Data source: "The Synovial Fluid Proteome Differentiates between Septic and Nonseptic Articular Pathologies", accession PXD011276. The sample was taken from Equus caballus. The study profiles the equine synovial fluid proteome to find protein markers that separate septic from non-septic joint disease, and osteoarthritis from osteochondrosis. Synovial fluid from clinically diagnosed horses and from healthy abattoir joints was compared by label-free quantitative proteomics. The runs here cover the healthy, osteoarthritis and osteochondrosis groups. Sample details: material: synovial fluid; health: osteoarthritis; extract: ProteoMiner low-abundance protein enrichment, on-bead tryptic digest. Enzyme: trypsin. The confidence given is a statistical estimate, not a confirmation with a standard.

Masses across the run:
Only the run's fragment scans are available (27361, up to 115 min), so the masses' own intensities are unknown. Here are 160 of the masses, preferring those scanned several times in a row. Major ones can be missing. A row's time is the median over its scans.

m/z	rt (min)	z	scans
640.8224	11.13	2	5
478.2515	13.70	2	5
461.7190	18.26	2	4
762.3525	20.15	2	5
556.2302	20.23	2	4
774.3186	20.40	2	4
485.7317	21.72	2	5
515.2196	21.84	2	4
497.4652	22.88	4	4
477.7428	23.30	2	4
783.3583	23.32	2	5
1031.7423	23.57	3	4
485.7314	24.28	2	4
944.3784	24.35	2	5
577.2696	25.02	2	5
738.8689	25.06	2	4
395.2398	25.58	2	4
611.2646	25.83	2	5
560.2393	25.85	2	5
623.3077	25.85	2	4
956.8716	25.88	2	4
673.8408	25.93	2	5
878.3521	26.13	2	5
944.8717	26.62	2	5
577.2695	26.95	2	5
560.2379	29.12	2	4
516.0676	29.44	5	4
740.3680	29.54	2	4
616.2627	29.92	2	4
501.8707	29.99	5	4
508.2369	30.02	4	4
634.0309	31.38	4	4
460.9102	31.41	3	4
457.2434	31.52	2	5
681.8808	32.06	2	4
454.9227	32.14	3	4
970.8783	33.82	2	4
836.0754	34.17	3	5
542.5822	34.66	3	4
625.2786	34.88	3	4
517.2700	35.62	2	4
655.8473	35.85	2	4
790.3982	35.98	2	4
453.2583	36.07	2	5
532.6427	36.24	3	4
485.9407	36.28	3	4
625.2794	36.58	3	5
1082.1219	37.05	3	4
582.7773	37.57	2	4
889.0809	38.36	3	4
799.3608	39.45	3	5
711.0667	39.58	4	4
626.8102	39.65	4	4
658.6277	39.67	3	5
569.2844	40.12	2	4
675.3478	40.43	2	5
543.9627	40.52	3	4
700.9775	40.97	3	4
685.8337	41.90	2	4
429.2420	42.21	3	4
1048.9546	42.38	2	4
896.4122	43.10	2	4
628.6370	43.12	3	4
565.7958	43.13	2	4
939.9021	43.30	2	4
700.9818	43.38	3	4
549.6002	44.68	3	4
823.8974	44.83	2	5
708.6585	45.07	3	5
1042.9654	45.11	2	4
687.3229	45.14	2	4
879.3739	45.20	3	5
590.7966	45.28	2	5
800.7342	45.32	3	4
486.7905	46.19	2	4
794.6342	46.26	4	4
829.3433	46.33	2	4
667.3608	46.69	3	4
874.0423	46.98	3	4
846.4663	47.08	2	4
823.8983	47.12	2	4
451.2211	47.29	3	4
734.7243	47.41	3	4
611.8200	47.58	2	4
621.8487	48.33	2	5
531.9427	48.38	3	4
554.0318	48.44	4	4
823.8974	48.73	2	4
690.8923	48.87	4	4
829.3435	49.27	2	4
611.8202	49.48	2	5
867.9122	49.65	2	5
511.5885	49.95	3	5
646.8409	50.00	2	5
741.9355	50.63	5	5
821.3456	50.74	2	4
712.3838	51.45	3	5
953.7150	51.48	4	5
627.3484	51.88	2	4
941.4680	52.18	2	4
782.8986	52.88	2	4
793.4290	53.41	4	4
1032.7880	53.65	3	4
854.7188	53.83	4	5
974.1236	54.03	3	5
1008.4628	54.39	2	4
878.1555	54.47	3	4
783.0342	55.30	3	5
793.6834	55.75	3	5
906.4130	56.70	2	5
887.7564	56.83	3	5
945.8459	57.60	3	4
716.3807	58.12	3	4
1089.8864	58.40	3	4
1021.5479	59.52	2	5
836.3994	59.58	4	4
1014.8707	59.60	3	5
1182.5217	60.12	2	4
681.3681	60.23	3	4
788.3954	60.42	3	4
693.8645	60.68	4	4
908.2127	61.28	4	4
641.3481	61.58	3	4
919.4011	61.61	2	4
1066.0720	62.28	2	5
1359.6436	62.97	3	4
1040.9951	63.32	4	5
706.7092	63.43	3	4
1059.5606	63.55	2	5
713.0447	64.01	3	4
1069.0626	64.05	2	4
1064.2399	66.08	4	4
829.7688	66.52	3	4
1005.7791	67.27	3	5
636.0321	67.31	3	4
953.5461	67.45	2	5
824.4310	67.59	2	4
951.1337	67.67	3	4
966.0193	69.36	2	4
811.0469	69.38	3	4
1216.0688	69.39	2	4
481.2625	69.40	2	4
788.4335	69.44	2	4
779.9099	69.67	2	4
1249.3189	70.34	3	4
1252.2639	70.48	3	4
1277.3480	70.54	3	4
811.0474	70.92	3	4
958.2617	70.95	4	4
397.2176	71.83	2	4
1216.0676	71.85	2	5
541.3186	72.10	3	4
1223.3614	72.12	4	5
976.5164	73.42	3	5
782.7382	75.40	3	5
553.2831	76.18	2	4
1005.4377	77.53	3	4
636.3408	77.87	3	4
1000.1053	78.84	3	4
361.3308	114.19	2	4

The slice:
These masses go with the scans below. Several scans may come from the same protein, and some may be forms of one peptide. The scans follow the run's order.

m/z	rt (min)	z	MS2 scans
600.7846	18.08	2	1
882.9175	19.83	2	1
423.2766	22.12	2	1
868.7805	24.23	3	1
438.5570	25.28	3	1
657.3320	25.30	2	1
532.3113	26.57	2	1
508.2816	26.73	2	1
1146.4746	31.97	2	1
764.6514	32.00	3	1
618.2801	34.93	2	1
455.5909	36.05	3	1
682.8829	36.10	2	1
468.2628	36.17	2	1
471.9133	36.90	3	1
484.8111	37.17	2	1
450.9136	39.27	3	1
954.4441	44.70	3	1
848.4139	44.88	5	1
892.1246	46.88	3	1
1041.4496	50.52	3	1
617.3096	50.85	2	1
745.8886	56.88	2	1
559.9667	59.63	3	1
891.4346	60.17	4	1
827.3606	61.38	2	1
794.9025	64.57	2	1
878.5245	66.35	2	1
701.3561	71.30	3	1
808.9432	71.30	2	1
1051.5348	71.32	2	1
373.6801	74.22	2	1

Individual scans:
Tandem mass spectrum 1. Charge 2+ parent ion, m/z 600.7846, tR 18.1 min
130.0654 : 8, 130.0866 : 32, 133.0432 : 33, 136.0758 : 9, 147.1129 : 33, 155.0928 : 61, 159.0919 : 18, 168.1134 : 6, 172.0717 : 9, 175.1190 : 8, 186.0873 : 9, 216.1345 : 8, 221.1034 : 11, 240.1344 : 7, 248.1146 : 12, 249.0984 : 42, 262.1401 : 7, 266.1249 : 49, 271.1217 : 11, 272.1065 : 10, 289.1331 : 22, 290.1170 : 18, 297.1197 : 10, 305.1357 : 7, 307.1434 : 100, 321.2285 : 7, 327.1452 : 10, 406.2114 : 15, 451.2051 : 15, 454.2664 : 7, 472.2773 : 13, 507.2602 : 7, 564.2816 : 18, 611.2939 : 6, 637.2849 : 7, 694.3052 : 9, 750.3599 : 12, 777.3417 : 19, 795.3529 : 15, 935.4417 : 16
Putative peptide: HQGQWGTVC[Carbamidomethyl]K
Assignment confidence: confident
From: CD5 molecule like (CD5L, A0A9L0TP99)
Peak identities: y1-NH3 at 130.0866, immonium C(cam) at 133.0432, y1 at 147.1129, immonium W at 159.0919, int QG at 186.0873, b2-H2O at 248.1146, b2-NH3 at 249.0984, b2 at 266.1249, y2-H2O at 289.1331, y2-NH3 at 290.1170, b3-H2O at 305.1357, y2 at 307.1434, y3 at 406.2114, b4 at 451.2051, y4 at 507.2602, y5 at 564.2816, b5 at 637.2849, b6 at 694.3052, y6 at 750.3599, b7-H2O at 777.3417, b7 at 795.3529, y8 at 935.4417

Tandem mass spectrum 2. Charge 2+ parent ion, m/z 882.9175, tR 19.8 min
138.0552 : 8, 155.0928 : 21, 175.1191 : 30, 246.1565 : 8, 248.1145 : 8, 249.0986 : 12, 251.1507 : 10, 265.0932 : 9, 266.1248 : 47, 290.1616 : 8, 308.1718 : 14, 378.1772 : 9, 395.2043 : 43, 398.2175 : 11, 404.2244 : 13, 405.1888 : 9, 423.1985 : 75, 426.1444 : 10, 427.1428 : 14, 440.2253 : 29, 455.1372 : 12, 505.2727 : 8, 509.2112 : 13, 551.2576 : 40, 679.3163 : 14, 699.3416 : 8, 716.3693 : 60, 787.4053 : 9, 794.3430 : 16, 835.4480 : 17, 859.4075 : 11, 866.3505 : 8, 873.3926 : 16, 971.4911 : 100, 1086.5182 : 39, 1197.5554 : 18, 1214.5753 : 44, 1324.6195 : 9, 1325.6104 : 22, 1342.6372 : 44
Putative peptide: DGLHQQDSPAPNTGTAR
Assignment confidence: confident
From: Complement C5 (C5, A0A9L0RMF3)
Peak identities: y1 at 175.1191, y2 at 246.1565, int LH at 251.1507, int HQ at 266.1248, int GLH at 308.1718, a4 at 395.2043, y4 at 404.2244, b4-H2O at 405.1888, b4 at 423.1985, y5 at 505.2727, int HQQD at 509.2112, b5 at 551.2576, b6 at 679.3163, y7-NH3 at 699.3416, y7 at 716.3693, y8 at 787.4053, b7 at 794.3430, y10 at 971.4911, y11 at 1086.5182, y12-NH3 at 1197.5554, y12 at 1214.5753, y13-H2O at 1324.6195, y13-NH3 at 1325.6104, y13 at 1342.6372

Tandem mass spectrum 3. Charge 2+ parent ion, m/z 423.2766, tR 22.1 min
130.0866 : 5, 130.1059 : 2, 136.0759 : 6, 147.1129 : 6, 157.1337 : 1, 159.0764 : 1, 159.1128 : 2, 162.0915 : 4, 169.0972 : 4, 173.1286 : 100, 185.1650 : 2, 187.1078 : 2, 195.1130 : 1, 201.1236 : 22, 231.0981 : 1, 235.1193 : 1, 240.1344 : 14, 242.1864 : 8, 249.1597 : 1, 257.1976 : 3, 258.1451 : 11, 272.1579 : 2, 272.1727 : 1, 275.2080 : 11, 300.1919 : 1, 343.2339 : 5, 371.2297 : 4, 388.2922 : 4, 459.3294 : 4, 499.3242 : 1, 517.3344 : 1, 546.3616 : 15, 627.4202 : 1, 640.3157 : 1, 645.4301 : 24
Putative peptide: SIVSALKK
Assignment confidence: probable
From: Complement C5 (C5, A0A9L0RMF3)
Peak identities: y1-NH3 at 130.0866, y1 at 147.1129, int SA at 159.0764, int VS-CO at 159.1128, int VS-H2O at 169.0972, a2 at 173.1286, int VS at 187.1078, b2 at 201.1236, int VSA-H2O at 240.1344, int LK at 242.1864, y2-H2O at 257.1976, int VSA at 258.1451, y2 at 275.2080, b3 at 300.1919, int IVSA at 371.2297, y3 at 388.2922, y4 at 459.3294, y5 at 546.3616, y6-H2O at 627.4202, y6 at 645.4301

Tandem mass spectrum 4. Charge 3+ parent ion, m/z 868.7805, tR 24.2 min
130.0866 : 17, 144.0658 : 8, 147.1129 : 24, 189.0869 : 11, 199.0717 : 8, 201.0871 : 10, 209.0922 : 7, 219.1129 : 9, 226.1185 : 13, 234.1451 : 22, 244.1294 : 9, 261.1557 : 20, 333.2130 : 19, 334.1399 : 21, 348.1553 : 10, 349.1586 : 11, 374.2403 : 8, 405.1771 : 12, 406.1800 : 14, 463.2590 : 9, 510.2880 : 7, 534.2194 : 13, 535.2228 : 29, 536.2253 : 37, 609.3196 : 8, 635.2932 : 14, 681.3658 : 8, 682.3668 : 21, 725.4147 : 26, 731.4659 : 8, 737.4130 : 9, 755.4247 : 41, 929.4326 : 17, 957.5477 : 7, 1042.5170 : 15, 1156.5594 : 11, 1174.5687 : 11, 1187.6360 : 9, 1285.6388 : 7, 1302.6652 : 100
Putative peptide: not identified

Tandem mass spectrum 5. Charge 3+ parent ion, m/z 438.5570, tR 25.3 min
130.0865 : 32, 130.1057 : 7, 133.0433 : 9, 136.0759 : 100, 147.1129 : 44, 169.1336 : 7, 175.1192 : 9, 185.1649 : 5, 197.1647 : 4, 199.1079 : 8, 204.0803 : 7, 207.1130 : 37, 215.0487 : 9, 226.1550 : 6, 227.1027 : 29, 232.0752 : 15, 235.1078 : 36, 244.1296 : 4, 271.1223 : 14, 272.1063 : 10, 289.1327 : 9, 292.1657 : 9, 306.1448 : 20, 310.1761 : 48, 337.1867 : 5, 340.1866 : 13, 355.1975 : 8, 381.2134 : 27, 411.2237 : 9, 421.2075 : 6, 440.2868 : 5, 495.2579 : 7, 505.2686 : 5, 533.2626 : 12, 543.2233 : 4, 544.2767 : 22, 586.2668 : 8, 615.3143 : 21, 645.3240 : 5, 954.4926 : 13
Putative peptide: AC[Carbamidomethyl]KPEIAYAYK
Assignment confidence: confident
From: Complement C5 (C5, A0A9L0RMF3)
Peak identities: y1-NH3 at 130.0865, immonium C(cam) at 133.0433, immonium Y at 136.0759, y1 at 147.1129, int PE-CO at 199.1079, a2 at 204.0803, int AY-CO at 207.1130, int KP at 226.1550, int PE at 227.1027, b2 at 232.0752, int AY at 235.1078, int C[Carbamidomethyl]K at 289.1327, y2-H2O at 292.1657, int AYA at 306.1448, y2 at 310.1761, int KPE-H2O at 337.1867, int PEI at 340.1866, int KPE at 355.1975, y3 at 381.2134, int PEIA at 411.2237, y4 at 544.2767, b5 at 586.2668, y5 at 615.3143, int PEIAYA at 645.3240, y8 at 954.4926

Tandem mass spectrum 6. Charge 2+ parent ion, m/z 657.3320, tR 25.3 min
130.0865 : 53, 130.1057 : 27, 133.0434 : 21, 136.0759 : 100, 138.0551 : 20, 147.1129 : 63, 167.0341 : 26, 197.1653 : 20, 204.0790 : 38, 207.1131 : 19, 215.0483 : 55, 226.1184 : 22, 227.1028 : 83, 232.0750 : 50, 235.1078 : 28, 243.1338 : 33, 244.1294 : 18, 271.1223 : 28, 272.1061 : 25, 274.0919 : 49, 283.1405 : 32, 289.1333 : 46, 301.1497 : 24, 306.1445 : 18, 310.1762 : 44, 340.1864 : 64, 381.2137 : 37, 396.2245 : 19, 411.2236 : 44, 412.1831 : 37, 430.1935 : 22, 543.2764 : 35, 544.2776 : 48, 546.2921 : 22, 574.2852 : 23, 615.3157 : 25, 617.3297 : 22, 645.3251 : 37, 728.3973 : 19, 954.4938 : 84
Same neutral mass as scan 5, in a different charge state and at about the same time. Recurring here: that scan's b2, y1, y2, y3, y4, y5 and y8.
Putative peptide: AC[Carbamidomethyl]KPEIAYAYK
Assignment confidence: confident
From: Complement C5 (C5, A0A9L0RMF3)
Peak identities: y1-NH3 at 130.0865, immonium C(cam) at 133.0434, immonium Y at 136.0759, y1 at 147.1129, a2 at 204.0790, b2 at 232.0750, int AYA at 306.1445, y2 at 310.1762, int PEI at 340.1864, y3 at 381.2137, int PEIA at 411.2236, y4 at 544.2776, int PEIAY at 574.2852, y5 at 615.3157, int PEIAYA at 645.3251, y6 at 728.3973, y8 at 954.4938

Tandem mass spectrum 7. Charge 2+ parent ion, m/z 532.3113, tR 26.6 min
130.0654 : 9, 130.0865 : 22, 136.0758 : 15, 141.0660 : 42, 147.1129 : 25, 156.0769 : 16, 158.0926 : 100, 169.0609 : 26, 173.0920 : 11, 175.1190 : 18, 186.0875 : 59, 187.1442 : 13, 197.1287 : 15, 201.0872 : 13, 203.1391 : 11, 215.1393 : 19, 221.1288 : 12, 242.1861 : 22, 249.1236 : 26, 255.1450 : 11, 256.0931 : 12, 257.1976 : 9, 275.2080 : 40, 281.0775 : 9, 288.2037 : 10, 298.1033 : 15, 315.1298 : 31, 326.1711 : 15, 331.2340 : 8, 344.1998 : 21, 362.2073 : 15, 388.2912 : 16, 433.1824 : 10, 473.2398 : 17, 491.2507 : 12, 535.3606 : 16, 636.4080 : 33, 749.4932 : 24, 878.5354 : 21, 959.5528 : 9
Putative peptide: NAEITFIKK
Assignment confidence: confident
From: Complement C5 (C5, A0A9L0RMF3)
Peak identities: y1-NH3 at 130.0865, y1 at 147.1129, a2 at 158.0926, b2-NH3 at 169.0609, int AE-CO at 173.0920, b2 at 186.0875, int IT-CO at 187.1442, int IT-H2O at 197.1287, int AE at 201.0872, int IT at 215.1393, int TF-CO at 221.1288, int IK at 242.1861, int TF at 249.1236, y2-H2O at 257.1976, y2 at 275.2080, b3-NH3 at 298.1033, b3 at 315.1298, int ITF-H2O at 344.1998, int ITF at 362.2073, y3 at 388.2912, int EITF at 491.2507, y4 at 535.3606, y5 at 636.4080, y6 at 749.4932, y7 at 878.5354

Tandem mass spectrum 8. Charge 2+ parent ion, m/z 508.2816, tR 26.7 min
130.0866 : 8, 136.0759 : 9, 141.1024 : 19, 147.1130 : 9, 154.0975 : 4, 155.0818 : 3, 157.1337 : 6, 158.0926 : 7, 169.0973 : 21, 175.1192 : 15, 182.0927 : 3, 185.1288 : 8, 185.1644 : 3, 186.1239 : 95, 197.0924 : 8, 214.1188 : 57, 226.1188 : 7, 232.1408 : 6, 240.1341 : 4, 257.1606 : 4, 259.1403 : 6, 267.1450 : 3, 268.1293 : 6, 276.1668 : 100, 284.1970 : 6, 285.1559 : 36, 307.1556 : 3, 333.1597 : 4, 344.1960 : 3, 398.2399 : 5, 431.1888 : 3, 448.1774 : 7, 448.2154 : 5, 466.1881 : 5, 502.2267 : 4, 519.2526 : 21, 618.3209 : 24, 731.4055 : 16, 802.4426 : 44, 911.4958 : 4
Putative peptide: NVALVAGDTR
Assignment confidence: confident
From: Extracellular matrix protein 1 (ECM1, F6QYS3)
Peak identities: int AL-CO at 157.1337, y1-NH3 at 158.0926, y1 at 175.1192, int AL at 185.1288, a2 at 186.1239, b2-NH3 at 197.0924, b2 at 214.1188, a3 at 257.1606, y2-NH3 at 259.1403, b3-H2O at 267.1450, b3-NH3 at 268.1293, y2 at 276.1668, int VAL at 284.1970, b3 at 285.1559, b4 at 398.2399, y4-NH3 at 431.1888, y4 at 448.2154, y5-NH3 at 502.2267, y5 at 519.2526, y6 at 618.3209, y7 at 731.4055, y8 at 802.4426

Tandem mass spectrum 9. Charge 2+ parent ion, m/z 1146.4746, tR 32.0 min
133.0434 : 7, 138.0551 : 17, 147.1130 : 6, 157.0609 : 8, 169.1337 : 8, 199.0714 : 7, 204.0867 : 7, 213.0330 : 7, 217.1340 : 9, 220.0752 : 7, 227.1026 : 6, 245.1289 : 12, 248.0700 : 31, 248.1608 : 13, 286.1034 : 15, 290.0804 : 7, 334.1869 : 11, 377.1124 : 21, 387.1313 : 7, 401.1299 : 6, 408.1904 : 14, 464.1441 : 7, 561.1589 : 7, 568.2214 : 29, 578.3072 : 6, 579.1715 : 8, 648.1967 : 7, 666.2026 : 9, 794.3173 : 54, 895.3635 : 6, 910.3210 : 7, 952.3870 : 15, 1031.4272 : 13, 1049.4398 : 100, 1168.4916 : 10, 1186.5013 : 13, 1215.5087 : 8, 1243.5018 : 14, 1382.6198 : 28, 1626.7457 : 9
Putative peptide: SC[Carbamidomethyl]ESDSPFPVHPGTPEC[Carbamidomethyl]C[Carbamidomethyl]TK
Assignment confidence: confident
From: Vitamin D-binding protein (GC, F6T0P6)
Peak identities: immonium C(cam) at 133.0434, y1 at 147.1130, int PF-CO at 217.1340, a2 at 220.0752, int PE at 227.1026, int PF at 245.1289, b2 at 248.0700, y2 at 248.1608, int C[Carbamidomethyl]E at 290.0804, int PVH at 334.1869, b3 at 377.1124, int PEC[Carbamidomethyl] at 387.1313, y3 at 408.1904, b4 at 464.1441, b5-H2O at 561.1589, y4 at 568.2214, int PFPVH at 578.3072, b5 at 579.1715, b6-H2O at 648.1967, b6 at 666.2026, y6 at 794.3173, y7 at 895.3635, b8 at 910.3210, y8 at 952.3870, y9-H2O at 1031.4272, y9 at 1049.4398, y10-H2O at 1168.4916, y10 at 1186.5013, a11 at 1215.5087, b11 at 1243.5018, y12 at 1382.6198, y14 at 1626.7457

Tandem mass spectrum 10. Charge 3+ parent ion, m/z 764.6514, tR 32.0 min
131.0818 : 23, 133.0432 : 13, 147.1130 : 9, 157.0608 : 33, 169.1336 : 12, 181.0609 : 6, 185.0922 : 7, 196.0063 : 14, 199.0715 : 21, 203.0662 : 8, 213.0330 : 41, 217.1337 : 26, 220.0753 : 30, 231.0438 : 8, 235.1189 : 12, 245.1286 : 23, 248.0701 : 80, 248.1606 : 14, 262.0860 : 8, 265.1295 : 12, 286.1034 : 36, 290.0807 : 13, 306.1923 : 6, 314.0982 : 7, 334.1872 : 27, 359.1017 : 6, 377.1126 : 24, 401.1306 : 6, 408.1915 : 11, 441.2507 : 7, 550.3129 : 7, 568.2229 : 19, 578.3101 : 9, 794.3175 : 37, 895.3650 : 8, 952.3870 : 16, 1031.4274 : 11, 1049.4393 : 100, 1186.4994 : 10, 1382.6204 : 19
Same neutral mass as scan 9, at another charge and at about the same time. Recurring here: that scan's y3, y4, y6, y7, y8, y9, y10 and y12.
Putative peptide: SC[Carbamidomethyl]ESDSPFPVHPGTPEC[Carbamidomethyl]C[Carbamidomethyl]TK
Assignment confidence: confident
From: Vitamin D-binding protein (GC, F6T0P6)
Peak identities: immonium C(cam) at 133.0432, y1 at 147.1130, int SP at 185.0922, int SD at 203.0662, int PF-CO at 217.1337, a2 at 220.0753, int HP at 235.1189, int PF at 245.1286, b2 at 248.0701, y2 at 248.1606, int C[Carbamidomethyl]T at 262.0860, int C[Carbamidomethyl]E at 290.0807, int PVH at 334.1872, b3-H2O at 359.1017, b3 at 377.1126, y3 at 408.1915, int PFPV at 441.2507, y4 at 568.2229, int PFPVH at 578.3101, y6 at 794.3175, y7 at 895.3650, y8 at 952.3870, y9-H2O at 1031.4274, y9 at 1049.4393, y10 at 1186.4994, y12 at 1382.6204

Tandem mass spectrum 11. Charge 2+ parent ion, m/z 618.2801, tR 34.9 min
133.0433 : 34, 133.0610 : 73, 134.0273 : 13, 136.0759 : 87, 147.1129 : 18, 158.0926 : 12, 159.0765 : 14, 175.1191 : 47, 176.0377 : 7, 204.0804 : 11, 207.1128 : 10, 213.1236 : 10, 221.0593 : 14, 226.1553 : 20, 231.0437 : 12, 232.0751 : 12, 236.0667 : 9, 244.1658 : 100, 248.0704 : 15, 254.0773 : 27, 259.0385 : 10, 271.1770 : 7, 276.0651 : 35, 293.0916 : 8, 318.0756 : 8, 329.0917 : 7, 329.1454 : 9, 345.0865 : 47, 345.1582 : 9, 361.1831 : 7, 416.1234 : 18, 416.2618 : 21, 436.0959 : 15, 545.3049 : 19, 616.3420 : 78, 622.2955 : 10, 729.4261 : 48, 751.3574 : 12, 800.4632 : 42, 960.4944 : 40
Putative peptide: DC[Carbamidomethyl]C[Carbamidomethyl]AIAEQLR
Assignment confidence: confident
From: Complement C5 (C5, A0A9L0RMF3)
Peak identities: immonium C(cam) at 133.0433, y1-NH3 at 158.0926, y1 at 175.1191, a2 at 248.0704, y2-NH3 at 271.1770, b2 at 276.0651, int AEQ at 329.1454, int C[Carbamidomethyl]AI at 345.1582, y3 at 416.2618, b3 at 436.0959, y4 at 545.3049, y5 at 616.3420, y6 at 729.4261, y7 at 800.4632, y8 at 960.4944

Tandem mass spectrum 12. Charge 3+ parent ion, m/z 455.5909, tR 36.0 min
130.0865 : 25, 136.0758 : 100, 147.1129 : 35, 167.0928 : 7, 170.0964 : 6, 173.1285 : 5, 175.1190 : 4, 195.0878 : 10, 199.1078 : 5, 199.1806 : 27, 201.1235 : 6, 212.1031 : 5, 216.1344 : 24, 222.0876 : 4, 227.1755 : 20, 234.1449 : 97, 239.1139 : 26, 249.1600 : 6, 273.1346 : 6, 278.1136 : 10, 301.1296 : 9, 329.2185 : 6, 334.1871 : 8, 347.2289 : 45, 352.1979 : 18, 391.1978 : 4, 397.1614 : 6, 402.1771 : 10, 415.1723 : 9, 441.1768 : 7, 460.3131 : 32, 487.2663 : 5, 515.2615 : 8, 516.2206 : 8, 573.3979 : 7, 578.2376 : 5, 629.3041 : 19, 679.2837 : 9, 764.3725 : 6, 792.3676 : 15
Putative peptide: ITHYNYLILSK
Assignment confidence: confident
From: Complement C5 (C5, A0A9L0RMF3)
Peak identities: y1-NH3 at 130.0865, immonium Y at 136.0758, y1 at 147.1129, int LS-CO at 173.1285, int LI-CO at 199.1806, int LS at 201.1235, y2-H2O at 216.1344, int LI at 227.1755, y2 at 234.1449, int TH at 239.1139, int HY-CO at 273.1346, int YN at 278.1136, int HY at 301.1296, y3-H2O at 329.2185, b3-H2O at 334.1871, y3 at 347.2289, b3 at 352.1979, int NYL at 391.1978, int THY at 402.1771, int HYN at 415.1723, int YNY at 441.1768, y4 at 460.3131, a4 at 487.2663, b4 at 515.2615, int THYN at 516.2206, y5 at 573.3979, int HYNY at 578.2376, b5 at 629.3041, a6 at 764.3725, b6 at 792.3676

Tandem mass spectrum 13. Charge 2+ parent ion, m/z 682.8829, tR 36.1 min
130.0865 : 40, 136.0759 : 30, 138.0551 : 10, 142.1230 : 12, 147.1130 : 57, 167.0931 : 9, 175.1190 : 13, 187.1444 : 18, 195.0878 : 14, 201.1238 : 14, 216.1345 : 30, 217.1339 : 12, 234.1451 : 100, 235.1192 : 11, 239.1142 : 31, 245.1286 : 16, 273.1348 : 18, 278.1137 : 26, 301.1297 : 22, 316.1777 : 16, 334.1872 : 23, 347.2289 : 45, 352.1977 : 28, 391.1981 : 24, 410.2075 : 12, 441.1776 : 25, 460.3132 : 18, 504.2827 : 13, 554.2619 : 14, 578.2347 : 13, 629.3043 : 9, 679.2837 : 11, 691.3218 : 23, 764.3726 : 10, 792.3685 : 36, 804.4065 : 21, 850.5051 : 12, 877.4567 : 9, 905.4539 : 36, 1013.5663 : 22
The same neutral mass as scan 12, in a different charge state and at about the same time. Shared peaks include scan 12's b3, b5, b6, y1, y2, y3 and y4.
Putative peptide: ITHYNYLILSK
Assignment confidence: confident
From: Complement C5 (C5, A0A9L0RMF3)
Peak identities: y1-NH3 at 130.0865, immonium Y at 136.0759, y1 at 147.1130, a2 at 187.1444, int LS at 201.1238, y2-H2O at 216.1345, y2 at 234.1451, int TH at 239.1142, int HY-CO at 273.1348, int YN at 278.1137, int HY at 301.1297, b3-H2O at 334.1872, y3 at 347.2289, b3 at 352.1977, int NYL at 391.1981, int YNY at 441.1776, y4 at 460.3132, int NYLI at 504.2827, int YNYL at 554.2619, int HYNY at 578.2347, b5 at 629.3043, a6 at 764.3726, b6 at 792.3685, y7 at 850.5051, a7 at 877.4567, b7 at 905.4539, y8 at 1013.5663

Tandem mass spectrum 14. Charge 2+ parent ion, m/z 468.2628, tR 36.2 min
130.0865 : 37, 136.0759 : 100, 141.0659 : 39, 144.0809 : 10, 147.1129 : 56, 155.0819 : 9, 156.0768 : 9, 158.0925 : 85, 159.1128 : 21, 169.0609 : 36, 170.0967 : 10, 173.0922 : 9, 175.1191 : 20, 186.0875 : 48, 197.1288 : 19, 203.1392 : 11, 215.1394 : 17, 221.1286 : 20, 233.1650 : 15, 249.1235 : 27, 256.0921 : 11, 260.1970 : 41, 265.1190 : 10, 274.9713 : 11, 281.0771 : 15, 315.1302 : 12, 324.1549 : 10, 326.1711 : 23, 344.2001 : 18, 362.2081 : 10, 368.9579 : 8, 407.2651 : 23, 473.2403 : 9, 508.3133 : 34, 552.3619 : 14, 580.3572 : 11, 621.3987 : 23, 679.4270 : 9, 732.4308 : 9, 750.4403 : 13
Compared with scan 7, this peptide measures about 128.10 Da lighter. The peaks in common include scan 7's b2, b3 and y1. Shifted by that mass: that scan's y3 to 260.1970 (y2 here), y4 to 407.2651 (y3 here), y5 to 508.3133 (y4 here), y6 to 621.3987 (y5 here), y7 to 750.4403 (y6 here).
Putative peptide: NAEITFIK
Assignment confidence: confident
From: Complement C5 (C5, A0A9L0RMF3)
Peak identities: y1-NH3 at 130.0865, y1 at 147.1129, a2 at 158.0925, b2-NH3 at 169.0609, b2 at 186.0875, int IT-H2O at 197.1288, int IT at 215.1394, int TF-CO at 221.1286, int TF at 249.1235, y2 at 260.1970, b3 at 315.1302, int ITF-H2O at 344.2001, int ITF at 362.2081, y3 at 407.2651, y4 at 508.3133, y5 at 621.3987, y6-H2O at 732.4308, y6 at 750.4403

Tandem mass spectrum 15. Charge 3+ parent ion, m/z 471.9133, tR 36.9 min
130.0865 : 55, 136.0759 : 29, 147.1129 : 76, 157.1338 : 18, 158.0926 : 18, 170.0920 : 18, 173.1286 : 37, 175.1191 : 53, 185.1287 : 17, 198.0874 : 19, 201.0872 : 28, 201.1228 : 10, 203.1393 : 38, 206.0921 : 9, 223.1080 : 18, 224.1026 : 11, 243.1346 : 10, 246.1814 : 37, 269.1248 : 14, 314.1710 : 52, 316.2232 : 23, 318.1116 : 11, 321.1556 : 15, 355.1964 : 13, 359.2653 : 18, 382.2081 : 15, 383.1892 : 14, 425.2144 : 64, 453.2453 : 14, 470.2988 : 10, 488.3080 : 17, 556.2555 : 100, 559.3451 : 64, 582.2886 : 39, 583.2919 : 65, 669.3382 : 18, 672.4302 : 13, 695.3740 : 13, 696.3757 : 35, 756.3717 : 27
Putative peptide: LKEGMVSIMSYR
Assignment confidence: probable
From: Complement C5 (C5, A0A9L0RMF3)
Peak identities: immonium Y at 136.0759, y1-NH3 at 158.0926, y1 at 175.1191, int EGM at 318.1116, y2-NH3 at 321.1556, y3 at 425.2144, y4 at 556.2555, y5 at 669.3382, y6 at 756.3717

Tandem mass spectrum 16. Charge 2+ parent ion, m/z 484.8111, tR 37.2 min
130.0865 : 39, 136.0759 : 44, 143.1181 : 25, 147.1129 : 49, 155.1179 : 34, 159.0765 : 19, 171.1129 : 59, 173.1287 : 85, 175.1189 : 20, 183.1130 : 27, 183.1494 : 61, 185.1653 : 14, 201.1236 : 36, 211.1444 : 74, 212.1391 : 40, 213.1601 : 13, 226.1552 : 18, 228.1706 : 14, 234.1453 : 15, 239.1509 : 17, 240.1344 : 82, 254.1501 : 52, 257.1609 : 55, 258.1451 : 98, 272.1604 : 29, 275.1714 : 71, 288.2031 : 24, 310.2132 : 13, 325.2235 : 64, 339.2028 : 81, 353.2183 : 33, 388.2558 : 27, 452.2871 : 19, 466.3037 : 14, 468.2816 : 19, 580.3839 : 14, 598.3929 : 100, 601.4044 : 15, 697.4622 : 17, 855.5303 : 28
Putative peptide: LGTVLPLQK
Assignment confidence: confident
From: Leukocyte cell-derived chemotaxin-2 (LECT2, A0A3Q2HHG3)
Peak identities: y1-NH3 at 130.0865, a2 at 143.1181, y1 at 147.1129, int GT at 159.0765, b2 at 171.1129, int TV-CO at 173.1287, int TV-H2O at 183.1130, int LP-CO at 183.1494, int VL-CO at 185.1653, int TV at 201.1236, int LP at 211.1444, int VL at 213.1601, b3-H2O at 254.1501, y2-H2O at 257.1609, y2-NH3 at 258.1451, b3 at 272.1604, y2 at 275.1714, int VLP at 310.2132, int PLQ at 339.2028, b4-H2O at 353.2183, y3 at 388.2558, int LPLQ at 452.2871, b5-H2O at 466.3037, y4-NH3 at 468.2816, y5 at 598.3929, y6 at 697.4622, y8 at 855.5303

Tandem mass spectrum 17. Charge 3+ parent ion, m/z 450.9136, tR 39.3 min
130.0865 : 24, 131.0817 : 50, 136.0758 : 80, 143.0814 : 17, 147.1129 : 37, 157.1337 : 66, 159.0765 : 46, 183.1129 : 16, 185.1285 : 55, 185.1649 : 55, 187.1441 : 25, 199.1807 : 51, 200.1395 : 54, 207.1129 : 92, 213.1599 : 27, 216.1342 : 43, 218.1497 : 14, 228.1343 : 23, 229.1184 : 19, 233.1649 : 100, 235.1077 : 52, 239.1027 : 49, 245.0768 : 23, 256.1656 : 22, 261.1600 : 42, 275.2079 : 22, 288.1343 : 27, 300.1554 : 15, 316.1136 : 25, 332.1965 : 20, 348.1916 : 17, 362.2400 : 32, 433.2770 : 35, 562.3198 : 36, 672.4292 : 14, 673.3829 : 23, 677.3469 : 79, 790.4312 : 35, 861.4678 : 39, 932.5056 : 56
Putative peptide: LLTLYQEATGNK
Assignment confidence: possible
From: RAS guanyl-releasing protein 4 (RASGRP4, F6YVT0), if the peptide is right
Peak identities: y1-NH3 at 130.0865, y2 2+ at 131.0817, immonium Y at 136.0758, y1 at 147.1129, a2 at 199.1807, y2 at 261.1600, b7 at 861.4678, b8 at 932.5056

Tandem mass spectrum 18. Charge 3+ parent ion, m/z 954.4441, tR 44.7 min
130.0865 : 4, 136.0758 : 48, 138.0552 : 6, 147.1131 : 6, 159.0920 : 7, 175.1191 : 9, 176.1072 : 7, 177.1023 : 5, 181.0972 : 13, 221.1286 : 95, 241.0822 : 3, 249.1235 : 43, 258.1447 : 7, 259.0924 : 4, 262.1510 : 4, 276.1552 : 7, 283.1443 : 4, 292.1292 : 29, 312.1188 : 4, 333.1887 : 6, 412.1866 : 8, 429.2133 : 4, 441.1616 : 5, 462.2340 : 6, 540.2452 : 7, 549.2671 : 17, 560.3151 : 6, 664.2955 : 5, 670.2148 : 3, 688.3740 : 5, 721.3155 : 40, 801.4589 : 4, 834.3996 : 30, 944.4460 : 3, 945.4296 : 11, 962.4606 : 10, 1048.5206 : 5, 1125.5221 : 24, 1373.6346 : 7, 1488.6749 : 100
Putative peptide: no confident match

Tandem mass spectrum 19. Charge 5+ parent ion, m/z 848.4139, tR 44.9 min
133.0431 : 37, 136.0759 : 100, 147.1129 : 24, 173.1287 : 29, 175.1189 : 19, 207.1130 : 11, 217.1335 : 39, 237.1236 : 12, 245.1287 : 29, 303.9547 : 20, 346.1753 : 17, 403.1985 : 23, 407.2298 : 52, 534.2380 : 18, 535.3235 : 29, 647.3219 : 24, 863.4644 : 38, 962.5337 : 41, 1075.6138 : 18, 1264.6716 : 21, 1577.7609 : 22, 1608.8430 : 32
Putative peptide: YTAQSHRPHQGVDVLC[Carbamidomethyl]SDGSTVYAPFTGMIVAQEKPYK
Assignment confidence: possible
From: Leukocyte cell-derived chemotaxin-2 (LECT2, A0A3Q2HHG3), if the peptide is right
Peak identities: immonium C(cam) at 133.0431, immonium Y at 136.0759, y1 at 147.1129, int PF-CO at 217.1335, a2 at 237.1236, int PF at 245.1287, int PFT at 346.1753, int PFTG at 403.1985, y3 at 407.2298, int PFTGM at 534.2380, y4 at 535.3235, int PFTGMI at 647.3219, y7 at 863.4644, y8 at 962.5337, y9 at 1075.6138, y14 at 1608.8430

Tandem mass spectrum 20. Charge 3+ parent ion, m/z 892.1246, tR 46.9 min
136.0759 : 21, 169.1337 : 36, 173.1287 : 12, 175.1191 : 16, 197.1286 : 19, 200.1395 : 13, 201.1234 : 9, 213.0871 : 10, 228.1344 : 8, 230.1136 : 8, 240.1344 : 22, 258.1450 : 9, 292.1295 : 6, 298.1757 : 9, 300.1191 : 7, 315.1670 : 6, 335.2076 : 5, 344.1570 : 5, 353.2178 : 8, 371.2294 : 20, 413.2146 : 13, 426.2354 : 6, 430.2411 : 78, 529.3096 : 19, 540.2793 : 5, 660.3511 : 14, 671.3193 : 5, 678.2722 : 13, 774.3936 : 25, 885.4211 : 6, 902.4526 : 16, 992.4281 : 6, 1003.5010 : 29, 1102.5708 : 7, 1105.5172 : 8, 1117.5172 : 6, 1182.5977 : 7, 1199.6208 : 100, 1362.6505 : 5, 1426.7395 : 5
Putative peptide: EKLPDSSYQSINIPVTQNMVPSAR
Assignment confidence: confident
From: Complement C5 (C5, A0A9L0RMF3)
Peak identities: immonium Y at 136.0759, int PV-CO at 169.1337, int SI-CO at 173.1287, y1 at 175.1191, int PV at 197.1286, int IN-CO at 200.1395, int SI at 201.1234, int PD at 213.0871, int IN at 228.1344, int TQ at 230.1136, b2-H2O at 240.1344, b2 at 258.1450, int YQ at 292.1295, int PVT at 298.1757, int PDS at 300.1191, int SIN at 315.1670, int TQN at 344.1570, b3-H2O at 353.2178, b3 at 371.2294, y4-NH3 at 413.2146, int PVTQ at 426.2354, y4 at 430.2411, y5 at 529.3096, int PVTQN at 540.2793, y6 at 660.3511, int PVTQNM at 671.3193, int PDSSYQ at 678.2722, y7 at 774.3936, y8-NH3 at 885.4211, y8 at 902.4526, y9 at 1003.5010, y10 at 1102.5708, b10-H2O at 1117.5172, y11-NH3 at 1182.5977, y11 at 1199.6208, b12 at 1362.6505, y13 at 1426.7395

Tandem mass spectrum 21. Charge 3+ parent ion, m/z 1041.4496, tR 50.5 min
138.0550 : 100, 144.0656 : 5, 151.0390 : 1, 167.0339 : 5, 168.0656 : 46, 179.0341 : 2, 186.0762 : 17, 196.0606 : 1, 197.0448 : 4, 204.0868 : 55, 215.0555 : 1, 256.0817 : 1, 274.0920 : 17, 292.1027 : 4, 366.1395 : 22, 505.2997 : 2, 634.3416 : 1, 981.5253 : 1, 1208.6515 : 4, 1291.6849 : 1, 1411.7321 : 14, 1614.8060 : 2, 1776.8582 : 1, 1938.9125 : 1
Putative peptide: IN[Glycan:HexNAc4Hex5NeuAc1]FSLETSLGK
Assignment confidence: probable
From: Complement C5 (C5, A0A9L0RMF3)
Peak identities: oxonium HexNAc fragment at 138.0550, oxonium HexNAc fragment at 144.0656, oxonium HexNAc-2H2O at 168.0656, oxonium HexNAc-H2O at 186.0762, oxonium HexNAc at 204.0868, oxonium NeuAc-H2O at 274.0920, oxonium NeuAc at 292.1027, oxonium HexHexNAc at 366.1395, y5 at 505.2997, y6 at 634.3416, y9 at 981.5253, Y0 at 1208.6515, Y1 at 1411.7321, Y2 at 1614.8060, Y3 at 1776.8582, Y4 at 1938.9125

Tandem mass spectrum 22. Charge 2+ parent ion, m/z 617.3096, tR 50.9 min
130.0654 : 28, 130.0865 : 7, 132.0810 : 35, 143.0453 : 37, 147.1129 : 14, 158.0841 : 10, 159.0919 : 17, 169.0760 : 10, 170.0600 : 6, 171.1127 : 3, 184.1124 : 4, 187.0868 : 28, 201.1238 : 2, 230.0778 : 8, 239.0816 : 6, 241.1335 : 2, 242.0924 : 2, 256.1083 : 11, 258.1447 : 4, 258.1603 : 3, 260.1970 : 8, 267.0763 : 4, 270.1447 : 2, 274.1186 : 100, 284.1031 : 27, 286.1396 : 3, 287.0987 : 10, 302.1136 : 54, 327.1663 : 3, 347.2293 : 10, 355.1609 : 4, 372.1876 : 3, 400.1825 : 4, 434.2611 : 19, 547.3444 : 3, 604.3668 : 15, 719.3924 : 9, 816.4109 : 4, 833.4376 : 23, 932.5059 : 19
Putative peptide: DWVNDGLSSLK
Assignment confidence: confident
From: Apolipoprotein C-III (APOC3, P0DN28)
Peak identities: y1-NH3 at 130.0865, y1 at 147.1129, immonium W at 159.0919, int GL at 171.1127, int LS at 201.1238, int ND at 230.0778, int GLS at 258.1447, y2 at 260.1970, a2 at 274.1186, b2-H2O at 284.1031, int DGL at 286.1396, int NDG at 287.0987, b2 at 302.1136, y3 at 347.2293, int NDGL at 400.1825, y4 at 434.2611, y5 at 547.3444, y6 at 604.3668, y7 at 719.3924, y8-NH3 at 816.4109, y8 at 833.4376, y9 at 932.5059

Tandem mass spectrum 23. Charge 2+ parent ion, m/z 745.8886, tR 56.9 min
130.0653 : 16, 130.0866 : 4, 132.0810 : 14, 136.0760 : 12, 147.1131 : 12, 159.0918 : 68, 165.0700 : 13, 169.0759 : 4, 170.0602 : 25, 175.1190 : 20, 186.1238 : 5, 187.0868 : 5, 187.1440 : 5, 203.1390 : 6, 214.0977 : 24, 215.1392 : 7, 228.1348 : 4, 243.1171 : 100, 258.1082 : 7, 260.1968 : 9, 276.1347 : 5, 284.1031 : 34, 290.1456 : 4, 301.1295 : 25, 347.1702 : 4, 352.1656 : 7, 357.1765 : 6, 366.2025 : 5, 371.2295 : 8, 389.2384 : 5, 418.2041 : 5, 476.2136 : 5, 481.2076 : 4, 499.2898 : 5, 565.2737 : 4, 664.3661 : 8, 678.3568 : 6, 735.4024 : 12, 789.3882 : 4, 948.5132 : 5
Putative peptide: WNLENVAFQELK
Assignment confidence: confident
From: Myocilin (MYOC, F6QKR7)
Peak identities: y1-NH3 at 130.0866, y1 at 147.1131, immonium W at 159.0918, y2 at 260.1968, b2-NH3 at 284.1031, b2 at 301.1295, int AFQ at 347.1702, int NLE at 357.1765, y3-H2O at 371.2295, y3 at 389.2384, int AFQE at 476.2136, y4-H2O at 499.2898, y5 at 664.3661, y6 at 735.4024, y8 at 948.5132

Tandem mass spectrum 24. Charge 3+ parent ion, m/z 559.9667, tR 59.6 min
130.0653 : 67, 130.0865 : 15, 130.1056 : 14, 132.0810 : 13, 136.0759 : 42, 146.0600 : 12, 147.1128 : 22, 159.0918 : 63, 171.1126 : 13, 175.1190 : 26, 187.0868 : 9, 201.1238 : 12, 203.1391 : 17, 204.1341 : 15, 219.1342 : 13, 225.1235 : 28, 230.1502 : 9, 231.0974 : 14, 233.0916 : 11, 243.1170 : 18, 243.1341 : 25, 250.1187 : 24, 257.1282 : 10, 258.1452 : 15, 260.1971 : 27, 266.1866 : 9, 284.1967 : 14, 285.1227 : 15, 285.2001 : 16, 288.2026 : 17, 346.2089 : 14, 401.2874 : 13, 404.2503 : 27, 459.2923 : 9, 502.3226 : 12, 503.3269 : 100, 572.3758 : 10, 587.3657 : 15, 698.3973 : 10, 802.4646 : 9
Putative peptide: DKEVAFWTELLAQK
Assignment confidence: probable
From: Carboxylic ester hydrolase (LOC100050685, A0A9L0SFT5)
Peak identities: y1-NH3 at 130.0865, y1 at 147.1128, immonium W at 159.0918, b3 2+ at 187.0868, y4 2+ at 230.1502, y2-NH3 at 258.1452, y3 at 346.2089, y4 at 459.2923, y5 at 572.3758, y7 at 802.4646

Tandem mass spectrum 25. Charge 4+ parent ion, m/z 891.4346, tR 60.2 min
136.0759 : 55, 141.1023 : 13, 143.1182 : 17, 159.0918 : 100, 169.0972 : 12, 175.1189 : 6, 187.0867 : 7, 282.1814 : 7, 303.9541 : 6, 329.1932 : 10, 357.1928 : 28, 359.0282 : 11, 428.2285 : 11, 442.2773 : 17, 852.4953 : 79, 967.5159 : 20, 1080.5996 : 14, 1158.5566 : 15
Putative peptide: GLWAPAADTHEGHITSDMQLSTYLDPALELGPR
Assignment confidence: probable
From: ATPase H+ transporting accessory protein 1 (ATP6AP1, F7DG10)
Peak identities: immonium Y at 136.0759, int AP-CO at 141.1023, a2 at 143.1182, immonium W at 159.0918, int AP at 169.0972, y1 at 175.1189, int PAL at 282.1814, y3 at 329.1932, b3 at 357.1928, b4 at 428.2285, y4 at 442.2773, y8 at 852.4953, y9 at 967.5159, y10 at 1080.5996

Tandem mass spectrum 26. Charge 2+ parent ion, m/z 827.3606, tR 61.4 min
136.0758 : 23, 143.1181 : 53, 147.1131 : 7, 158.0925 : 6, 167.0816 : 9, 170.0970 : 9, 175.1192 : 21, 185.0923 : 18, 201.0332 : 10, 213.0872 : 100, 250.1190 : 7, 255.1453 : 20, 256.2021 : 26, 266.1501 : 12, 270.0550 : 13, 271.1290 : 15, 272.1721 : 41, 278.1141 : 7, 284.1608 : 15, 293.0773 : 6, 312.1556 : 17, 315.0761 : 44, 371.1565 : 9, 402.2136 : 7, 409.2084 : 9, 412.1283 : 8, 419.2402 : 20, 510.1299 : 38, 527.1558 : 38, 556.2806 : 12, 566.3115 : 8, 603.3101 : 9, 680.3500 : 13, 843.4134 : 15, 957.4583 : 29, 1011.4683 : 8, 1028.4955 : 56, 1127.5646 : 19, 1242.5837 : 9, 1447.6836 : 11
Putative peptide: C[Pyro-carbamidomethyl]GNPDVANYNFFPR
Assignment confidence: likely
From: 72 kDa type IV collagenase (MMP2, A0A3Q2H348), if the peptide is right
Peak identities: immonium Y at 136.0758, y1-NH3 at 158.0925, y1 at 175.1192, int PD-CO at 185.0923, b2 at 201.0332, int PD at 213.0872, int NY-CO at 250.1190, y2-NH3 at 255.1453, y2 at 272.1721, int NY at 278.1141, int PDV at 312.1556, b3 at 315.0761, y3-NH3 at 402.2136, b4 at 412.1283, y3 at 419.2402, b5-NH3 at 510.1299, b5 at 527.1558, y4 at 566.3115, y5 at 680.3500, y6 at 843.4134, y7 at 957.4583, y8-NH3 at 1011.4683, y8 at 1028.4955, y9 at 1127.5646, y10 at 1242.5837

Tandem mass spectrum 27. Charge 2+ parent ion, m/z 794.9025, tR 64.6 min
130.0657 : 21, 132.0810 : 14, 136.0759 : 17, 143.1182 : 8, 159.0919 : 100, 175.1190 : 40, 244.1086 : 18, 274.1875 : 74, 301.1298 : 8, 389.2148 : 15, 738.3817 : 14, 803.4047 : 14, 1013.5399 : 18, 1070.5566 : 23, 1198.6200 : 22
Putative peptide: FGWGAGPIWLDDVR
Assignment confidence: confident
From: Soluble scavenger receptor cysteine-rich domain-containing protein SSC5D (SSC5D, A0A9L0TGE4)
Peak identities: immonium W at 159.0919, y1 at 175.1190, int GW at 244.1086, y2 at 274.1875, int GWG at 301.1298, y3 at 389.2148, y6 at 803.4047, y8 at 1013.5399, y9 at 1070.5566, y11 at 1198.6200

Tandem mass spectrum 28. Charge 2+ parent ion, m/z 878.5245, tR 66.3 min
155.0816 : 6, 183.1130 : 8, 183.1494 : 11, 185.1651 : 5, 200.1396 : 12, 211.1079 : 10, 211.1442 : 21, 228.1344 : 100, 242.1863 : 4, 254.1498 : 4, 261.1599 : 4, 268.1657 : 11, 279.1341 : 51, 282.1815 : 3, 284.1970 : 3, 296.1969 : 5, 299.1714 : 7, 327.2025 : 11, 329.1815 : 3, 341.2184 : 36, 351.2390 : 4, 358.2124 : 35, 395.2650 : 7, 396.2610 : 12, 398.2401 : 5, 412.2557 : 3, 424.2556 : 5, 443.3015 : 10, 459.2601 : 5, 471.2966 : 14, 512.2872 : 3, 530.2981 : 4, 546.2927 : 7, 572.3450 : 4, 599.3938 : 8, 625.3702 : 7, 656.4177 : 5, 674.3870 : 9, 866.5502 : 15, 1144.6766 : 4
Putative peptide: LNLVATPLFLKPGIPY
Assignment confidence: likely
From: Complement C5 (C5, A0A9L0RMF3), if the peptide is right
Peak identities: int PG at 155.0816, int PL-CO at 183.1494, a2 at 200.1396, b2-NH3 at 211.1079, int PL at 211.1442, b2 at 228.1344, int LK at 242.1863, int LF at 261.1599, int PGI at 268.1657, y2 at 279.1341, int LVA at 284.1970, int NLV at 327.2025, b3 at 341.2184, int PLF at 358.2124, int LKPG at 396.2610, int NLVA at 398.2401, y8-NH3 2+ at 459.2601, int PLFL at 471.2966, y5 at 546.2927, int PLFLK at 599.3938, y6 at 674.3870, y10 at 1144.6766

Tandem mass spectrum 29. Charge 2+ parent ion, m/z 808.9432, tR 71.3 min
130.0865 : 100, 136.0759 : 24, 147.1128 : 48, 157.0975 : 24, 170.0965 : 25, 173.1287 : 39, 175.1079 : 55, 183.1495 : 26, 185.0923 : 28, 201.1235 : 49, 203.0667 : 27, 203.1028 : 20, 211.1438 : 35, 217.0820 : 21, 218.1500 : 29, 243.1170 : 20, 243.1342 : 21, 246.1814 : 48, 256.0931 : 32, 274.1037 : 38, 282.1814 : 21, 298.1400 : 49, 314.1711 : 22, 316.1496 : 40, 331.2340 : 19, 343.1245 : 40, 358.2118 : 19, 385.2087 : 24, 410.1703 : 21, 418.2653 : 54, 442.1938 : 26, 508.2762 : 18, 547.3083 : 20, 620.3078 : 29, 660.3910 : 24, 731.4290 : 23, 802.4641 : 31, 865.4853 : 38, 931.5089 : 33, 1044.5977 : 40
Putative peptide: LSDASVLEAALESLAK
Assignment confidence: confident
From: Fetuin B (FETUB, F6RRV1)
Peak identities: y1-NH3 at 130.0865, y1 at 147.1128, a2 at 173.1287, b2 at 201.1235, int SD at 203.0667, int ES at 217.0820, y2 at 218.1500, int LE at 243.1342, int SDA-H2O at 256.0931, int SDA at 274.1037, b3-H2O at 298.1400, int LEA at 314.1711, b3 at 316.1496, y3 at 331.2340, int LEAA at 385.2087, y4 at 418.2653, y5 at 547.3083, y6 at 660.3910, y7 at 731.4290, y8 at 802.4641, y9 at 931.5089, y10 at 1044.5977

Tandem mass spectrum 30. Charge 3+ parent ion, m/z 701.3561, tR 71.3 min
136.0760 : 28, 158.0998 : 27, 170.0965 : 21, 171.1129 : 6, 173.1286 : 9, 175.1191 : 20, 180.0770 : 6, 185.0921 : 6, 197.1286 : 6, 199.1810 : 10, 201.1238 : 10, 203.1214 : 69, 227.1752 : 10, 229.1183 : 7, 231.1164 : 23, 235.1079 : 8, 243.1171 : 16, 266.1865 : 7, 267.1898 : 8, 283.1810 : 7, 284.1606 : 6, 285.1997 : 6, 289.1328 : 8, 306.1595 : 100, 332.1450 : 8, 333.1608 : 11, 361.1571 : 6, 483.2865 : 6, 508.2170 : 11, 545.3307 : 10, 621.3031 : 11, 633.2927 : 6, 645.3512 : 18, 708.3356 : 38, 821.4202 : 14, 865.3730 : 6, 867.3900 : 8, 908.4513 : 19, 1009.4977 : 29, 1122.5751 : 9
Putative peptide: MVETTAYALLTSLSLSDMR
Assignment confidence: confident
From: Complement C5 (C5, A0A9L0RMF3)
Peak identities: immonium Y at 136.0760, int SL-CO at 173.1286, y1 at 175.1191, int LL-CO at 199.1810, int SL at 201.1238, a2 at 203.1214, int LL at 227.1752, int VE at 229.1183, b2 at 231.1164, int AY at 235.1079, y2-NH3 at 289.1328, y2 at 306.1595, int ETT at 332.1450, y4 at 508.2170, y5 at 621.3031, b6 at 633.2927, y6 at 708.3356, y7 at 821.4202, b8 at 867.3900, y8 at 908.4513, y9 at 1009.4977, y10 at 1122.5751

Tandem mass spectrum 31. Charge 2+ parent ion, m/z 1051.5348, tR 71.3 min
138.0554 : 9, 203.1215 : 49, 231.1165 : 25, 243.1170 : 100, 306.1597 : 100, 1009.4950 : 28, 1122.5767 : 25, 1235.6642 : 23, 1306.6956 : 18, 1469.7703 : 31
Same neutral mass as scan 30, at another charge and at about the same time. The peaks in common include scan 30's b2, y2, y9 and y10.
Putative peptide: MVETTAYALLTSLSLSDMR
Assignment confidence: probable
From: Complement C5 (C5, A0A9L0RMF3)
Peak identities: a2 at 203.1215, b2 at 231.1165, y2 at 306.1597, y9 at 1009.4950, y10 at 1122.5767, y11 at 1235.6642, y12 at 1306.6956, y13 at 1469.7703

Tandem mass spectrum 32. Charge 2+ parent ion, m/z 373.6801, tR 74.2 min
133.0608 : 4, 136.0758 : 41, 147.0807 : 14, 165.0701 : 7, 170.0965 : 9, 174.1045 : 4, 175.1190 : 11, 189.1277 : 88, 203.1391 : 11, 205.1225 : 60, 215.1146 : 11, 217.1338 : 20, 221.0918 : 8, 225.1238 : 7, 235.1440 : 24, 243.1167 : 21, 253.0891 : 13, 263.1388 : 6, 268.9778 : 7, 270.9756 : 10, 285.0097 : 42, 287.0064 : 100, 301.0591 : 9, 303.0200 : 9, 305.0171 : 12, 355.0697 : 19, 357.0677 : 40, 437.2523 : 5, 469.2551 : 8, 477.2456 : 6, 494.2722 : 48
Putative peptide: no reliable match

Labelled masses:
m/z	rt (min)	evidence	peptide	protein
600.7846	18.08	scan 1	HQGQWGTVC[Carbamidomethyl]K	CD5L
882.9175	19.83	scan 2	DGLHQQDSPAPNTGTAR	Complement C5 (A0A9L0RMF3)
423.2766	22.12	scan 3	SIVSALKK	Complement C5 (A0A9L0RMF3)
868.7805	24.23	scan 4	no label	-
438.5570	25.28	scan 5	AC[Carbamidomethyl]KPEIAYAYK	Complement C5 (A0A9L0RMF3)
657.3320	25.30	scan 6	AC[Carbamidomethyl]KPEIAYAYK	Complement C5 (A0A9L0RMF3)
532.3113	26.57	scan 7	NAEITFIKK	Complement C5 (A0A9L0RMF3)
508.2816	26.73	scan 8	NVALVAGDTR	ECM1
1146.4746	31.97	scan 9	SC[Carbamidomethyl]ESDSPFPVHPGTPEC[Carbamidomethyl]C[Carbamidomethyl]TK	Vitamin D-binding protein (F6T0P6)
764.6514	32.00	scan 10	SC[Carbamidomethyl]ESDSPFPVHPGTPEC[Carbamidomethyl]C[Carbamidomethyl]TK	Vitamin D-binding protein (F6T0P6)
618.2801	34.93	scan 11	DC[Carbamidomethyl]C[Carbamidomethyl]AIAEQLR	Complement C5 (A0A9L0RMF3)
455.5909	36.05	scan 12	ITHYNYLILSK	Complement C5 (A0A9L0RMF3)
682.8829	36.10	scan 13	ITHYNYLILSK	Complement C5 (A0A9L0RMF3)
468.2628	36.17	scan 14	NAEITFIK	Complement C5 (A0A9L0RMF3)
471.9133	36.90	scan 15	LKEGMVSIMSYR	Complement C5 (A0A9L0RMF3)
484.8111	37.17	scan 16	LGTVLPLQK	LECT2
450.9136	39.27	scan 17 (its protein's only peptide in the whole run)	LLTLYQEATGNK (only a guess)	RASGRP4, if the peptide is right (rests on one peptide)
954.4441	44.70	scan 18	no label	-
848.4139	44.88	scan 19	YTAQSHRPHQGVDVLC[Carbamidomethyl]SDGSTVYAPFTGMIVAQEKPYK (uncertain)	LECT2, if the peptide is right
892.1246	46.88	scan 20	EKLPDSSYQSINIPVTQNMVPSAR	Complement C5 (A0A9L0RMF3)
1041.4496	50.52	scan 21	IN[Glycan:HexNAc4Hex5NeuAc1]FSLETSLGK	Complement C5 (A0A9L0RMF3)
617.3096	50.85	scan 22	DWVNDGLSSLK	APOC3
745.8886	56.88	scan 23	WNLENVAFQELK	MYOC
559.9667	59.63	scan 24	DKEVAFWTELLAQK	Carboxylic ester hydrolase (A0A9L0SFT5)
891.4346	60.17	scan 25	GLWAPAADTHEGHITSDMQLSTYLDPALELGPR	ATP6AP1
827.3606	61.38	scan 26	C[Pyro-carbamidomethyl]GNPDVANYNFFPR (uncertain)	MMP2, if the peptide is right
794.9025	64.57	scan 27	FGWGAGPIWLDDVR	SSC5D
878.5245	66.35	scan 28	LNLVATPLFLKPGIPY (uncertain)	Complement C5 (A0A9L0RMF3), if the peptide is right
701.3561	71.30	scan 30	MVETTAYALLTSLSLSDMR	Complement C5 (A0A9L0RMF3)
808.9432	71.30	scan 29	LSDASVLEAALESLAK	FETUB
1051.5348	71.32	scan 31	MVETTAYALLTSLSLSDMR	Complement C5 (A0A9L0RMF3)
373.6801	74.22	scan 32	no label	-

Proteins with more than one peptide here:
- Scans 2, 3, 5, 6, 7, 11, 12, 13, 14, 15, 20, 21, 30 and 31: 11 peptides of Complement C5 (C5, A0A9L0RMF3). These scans cover residues 496-506, 516-539, 730-739, 910-920, 1049-1060, 1207-1214, 1230-1265, 1552-1562 and 1595-1603 of its 1679 residues. Scan 28 may belong here too.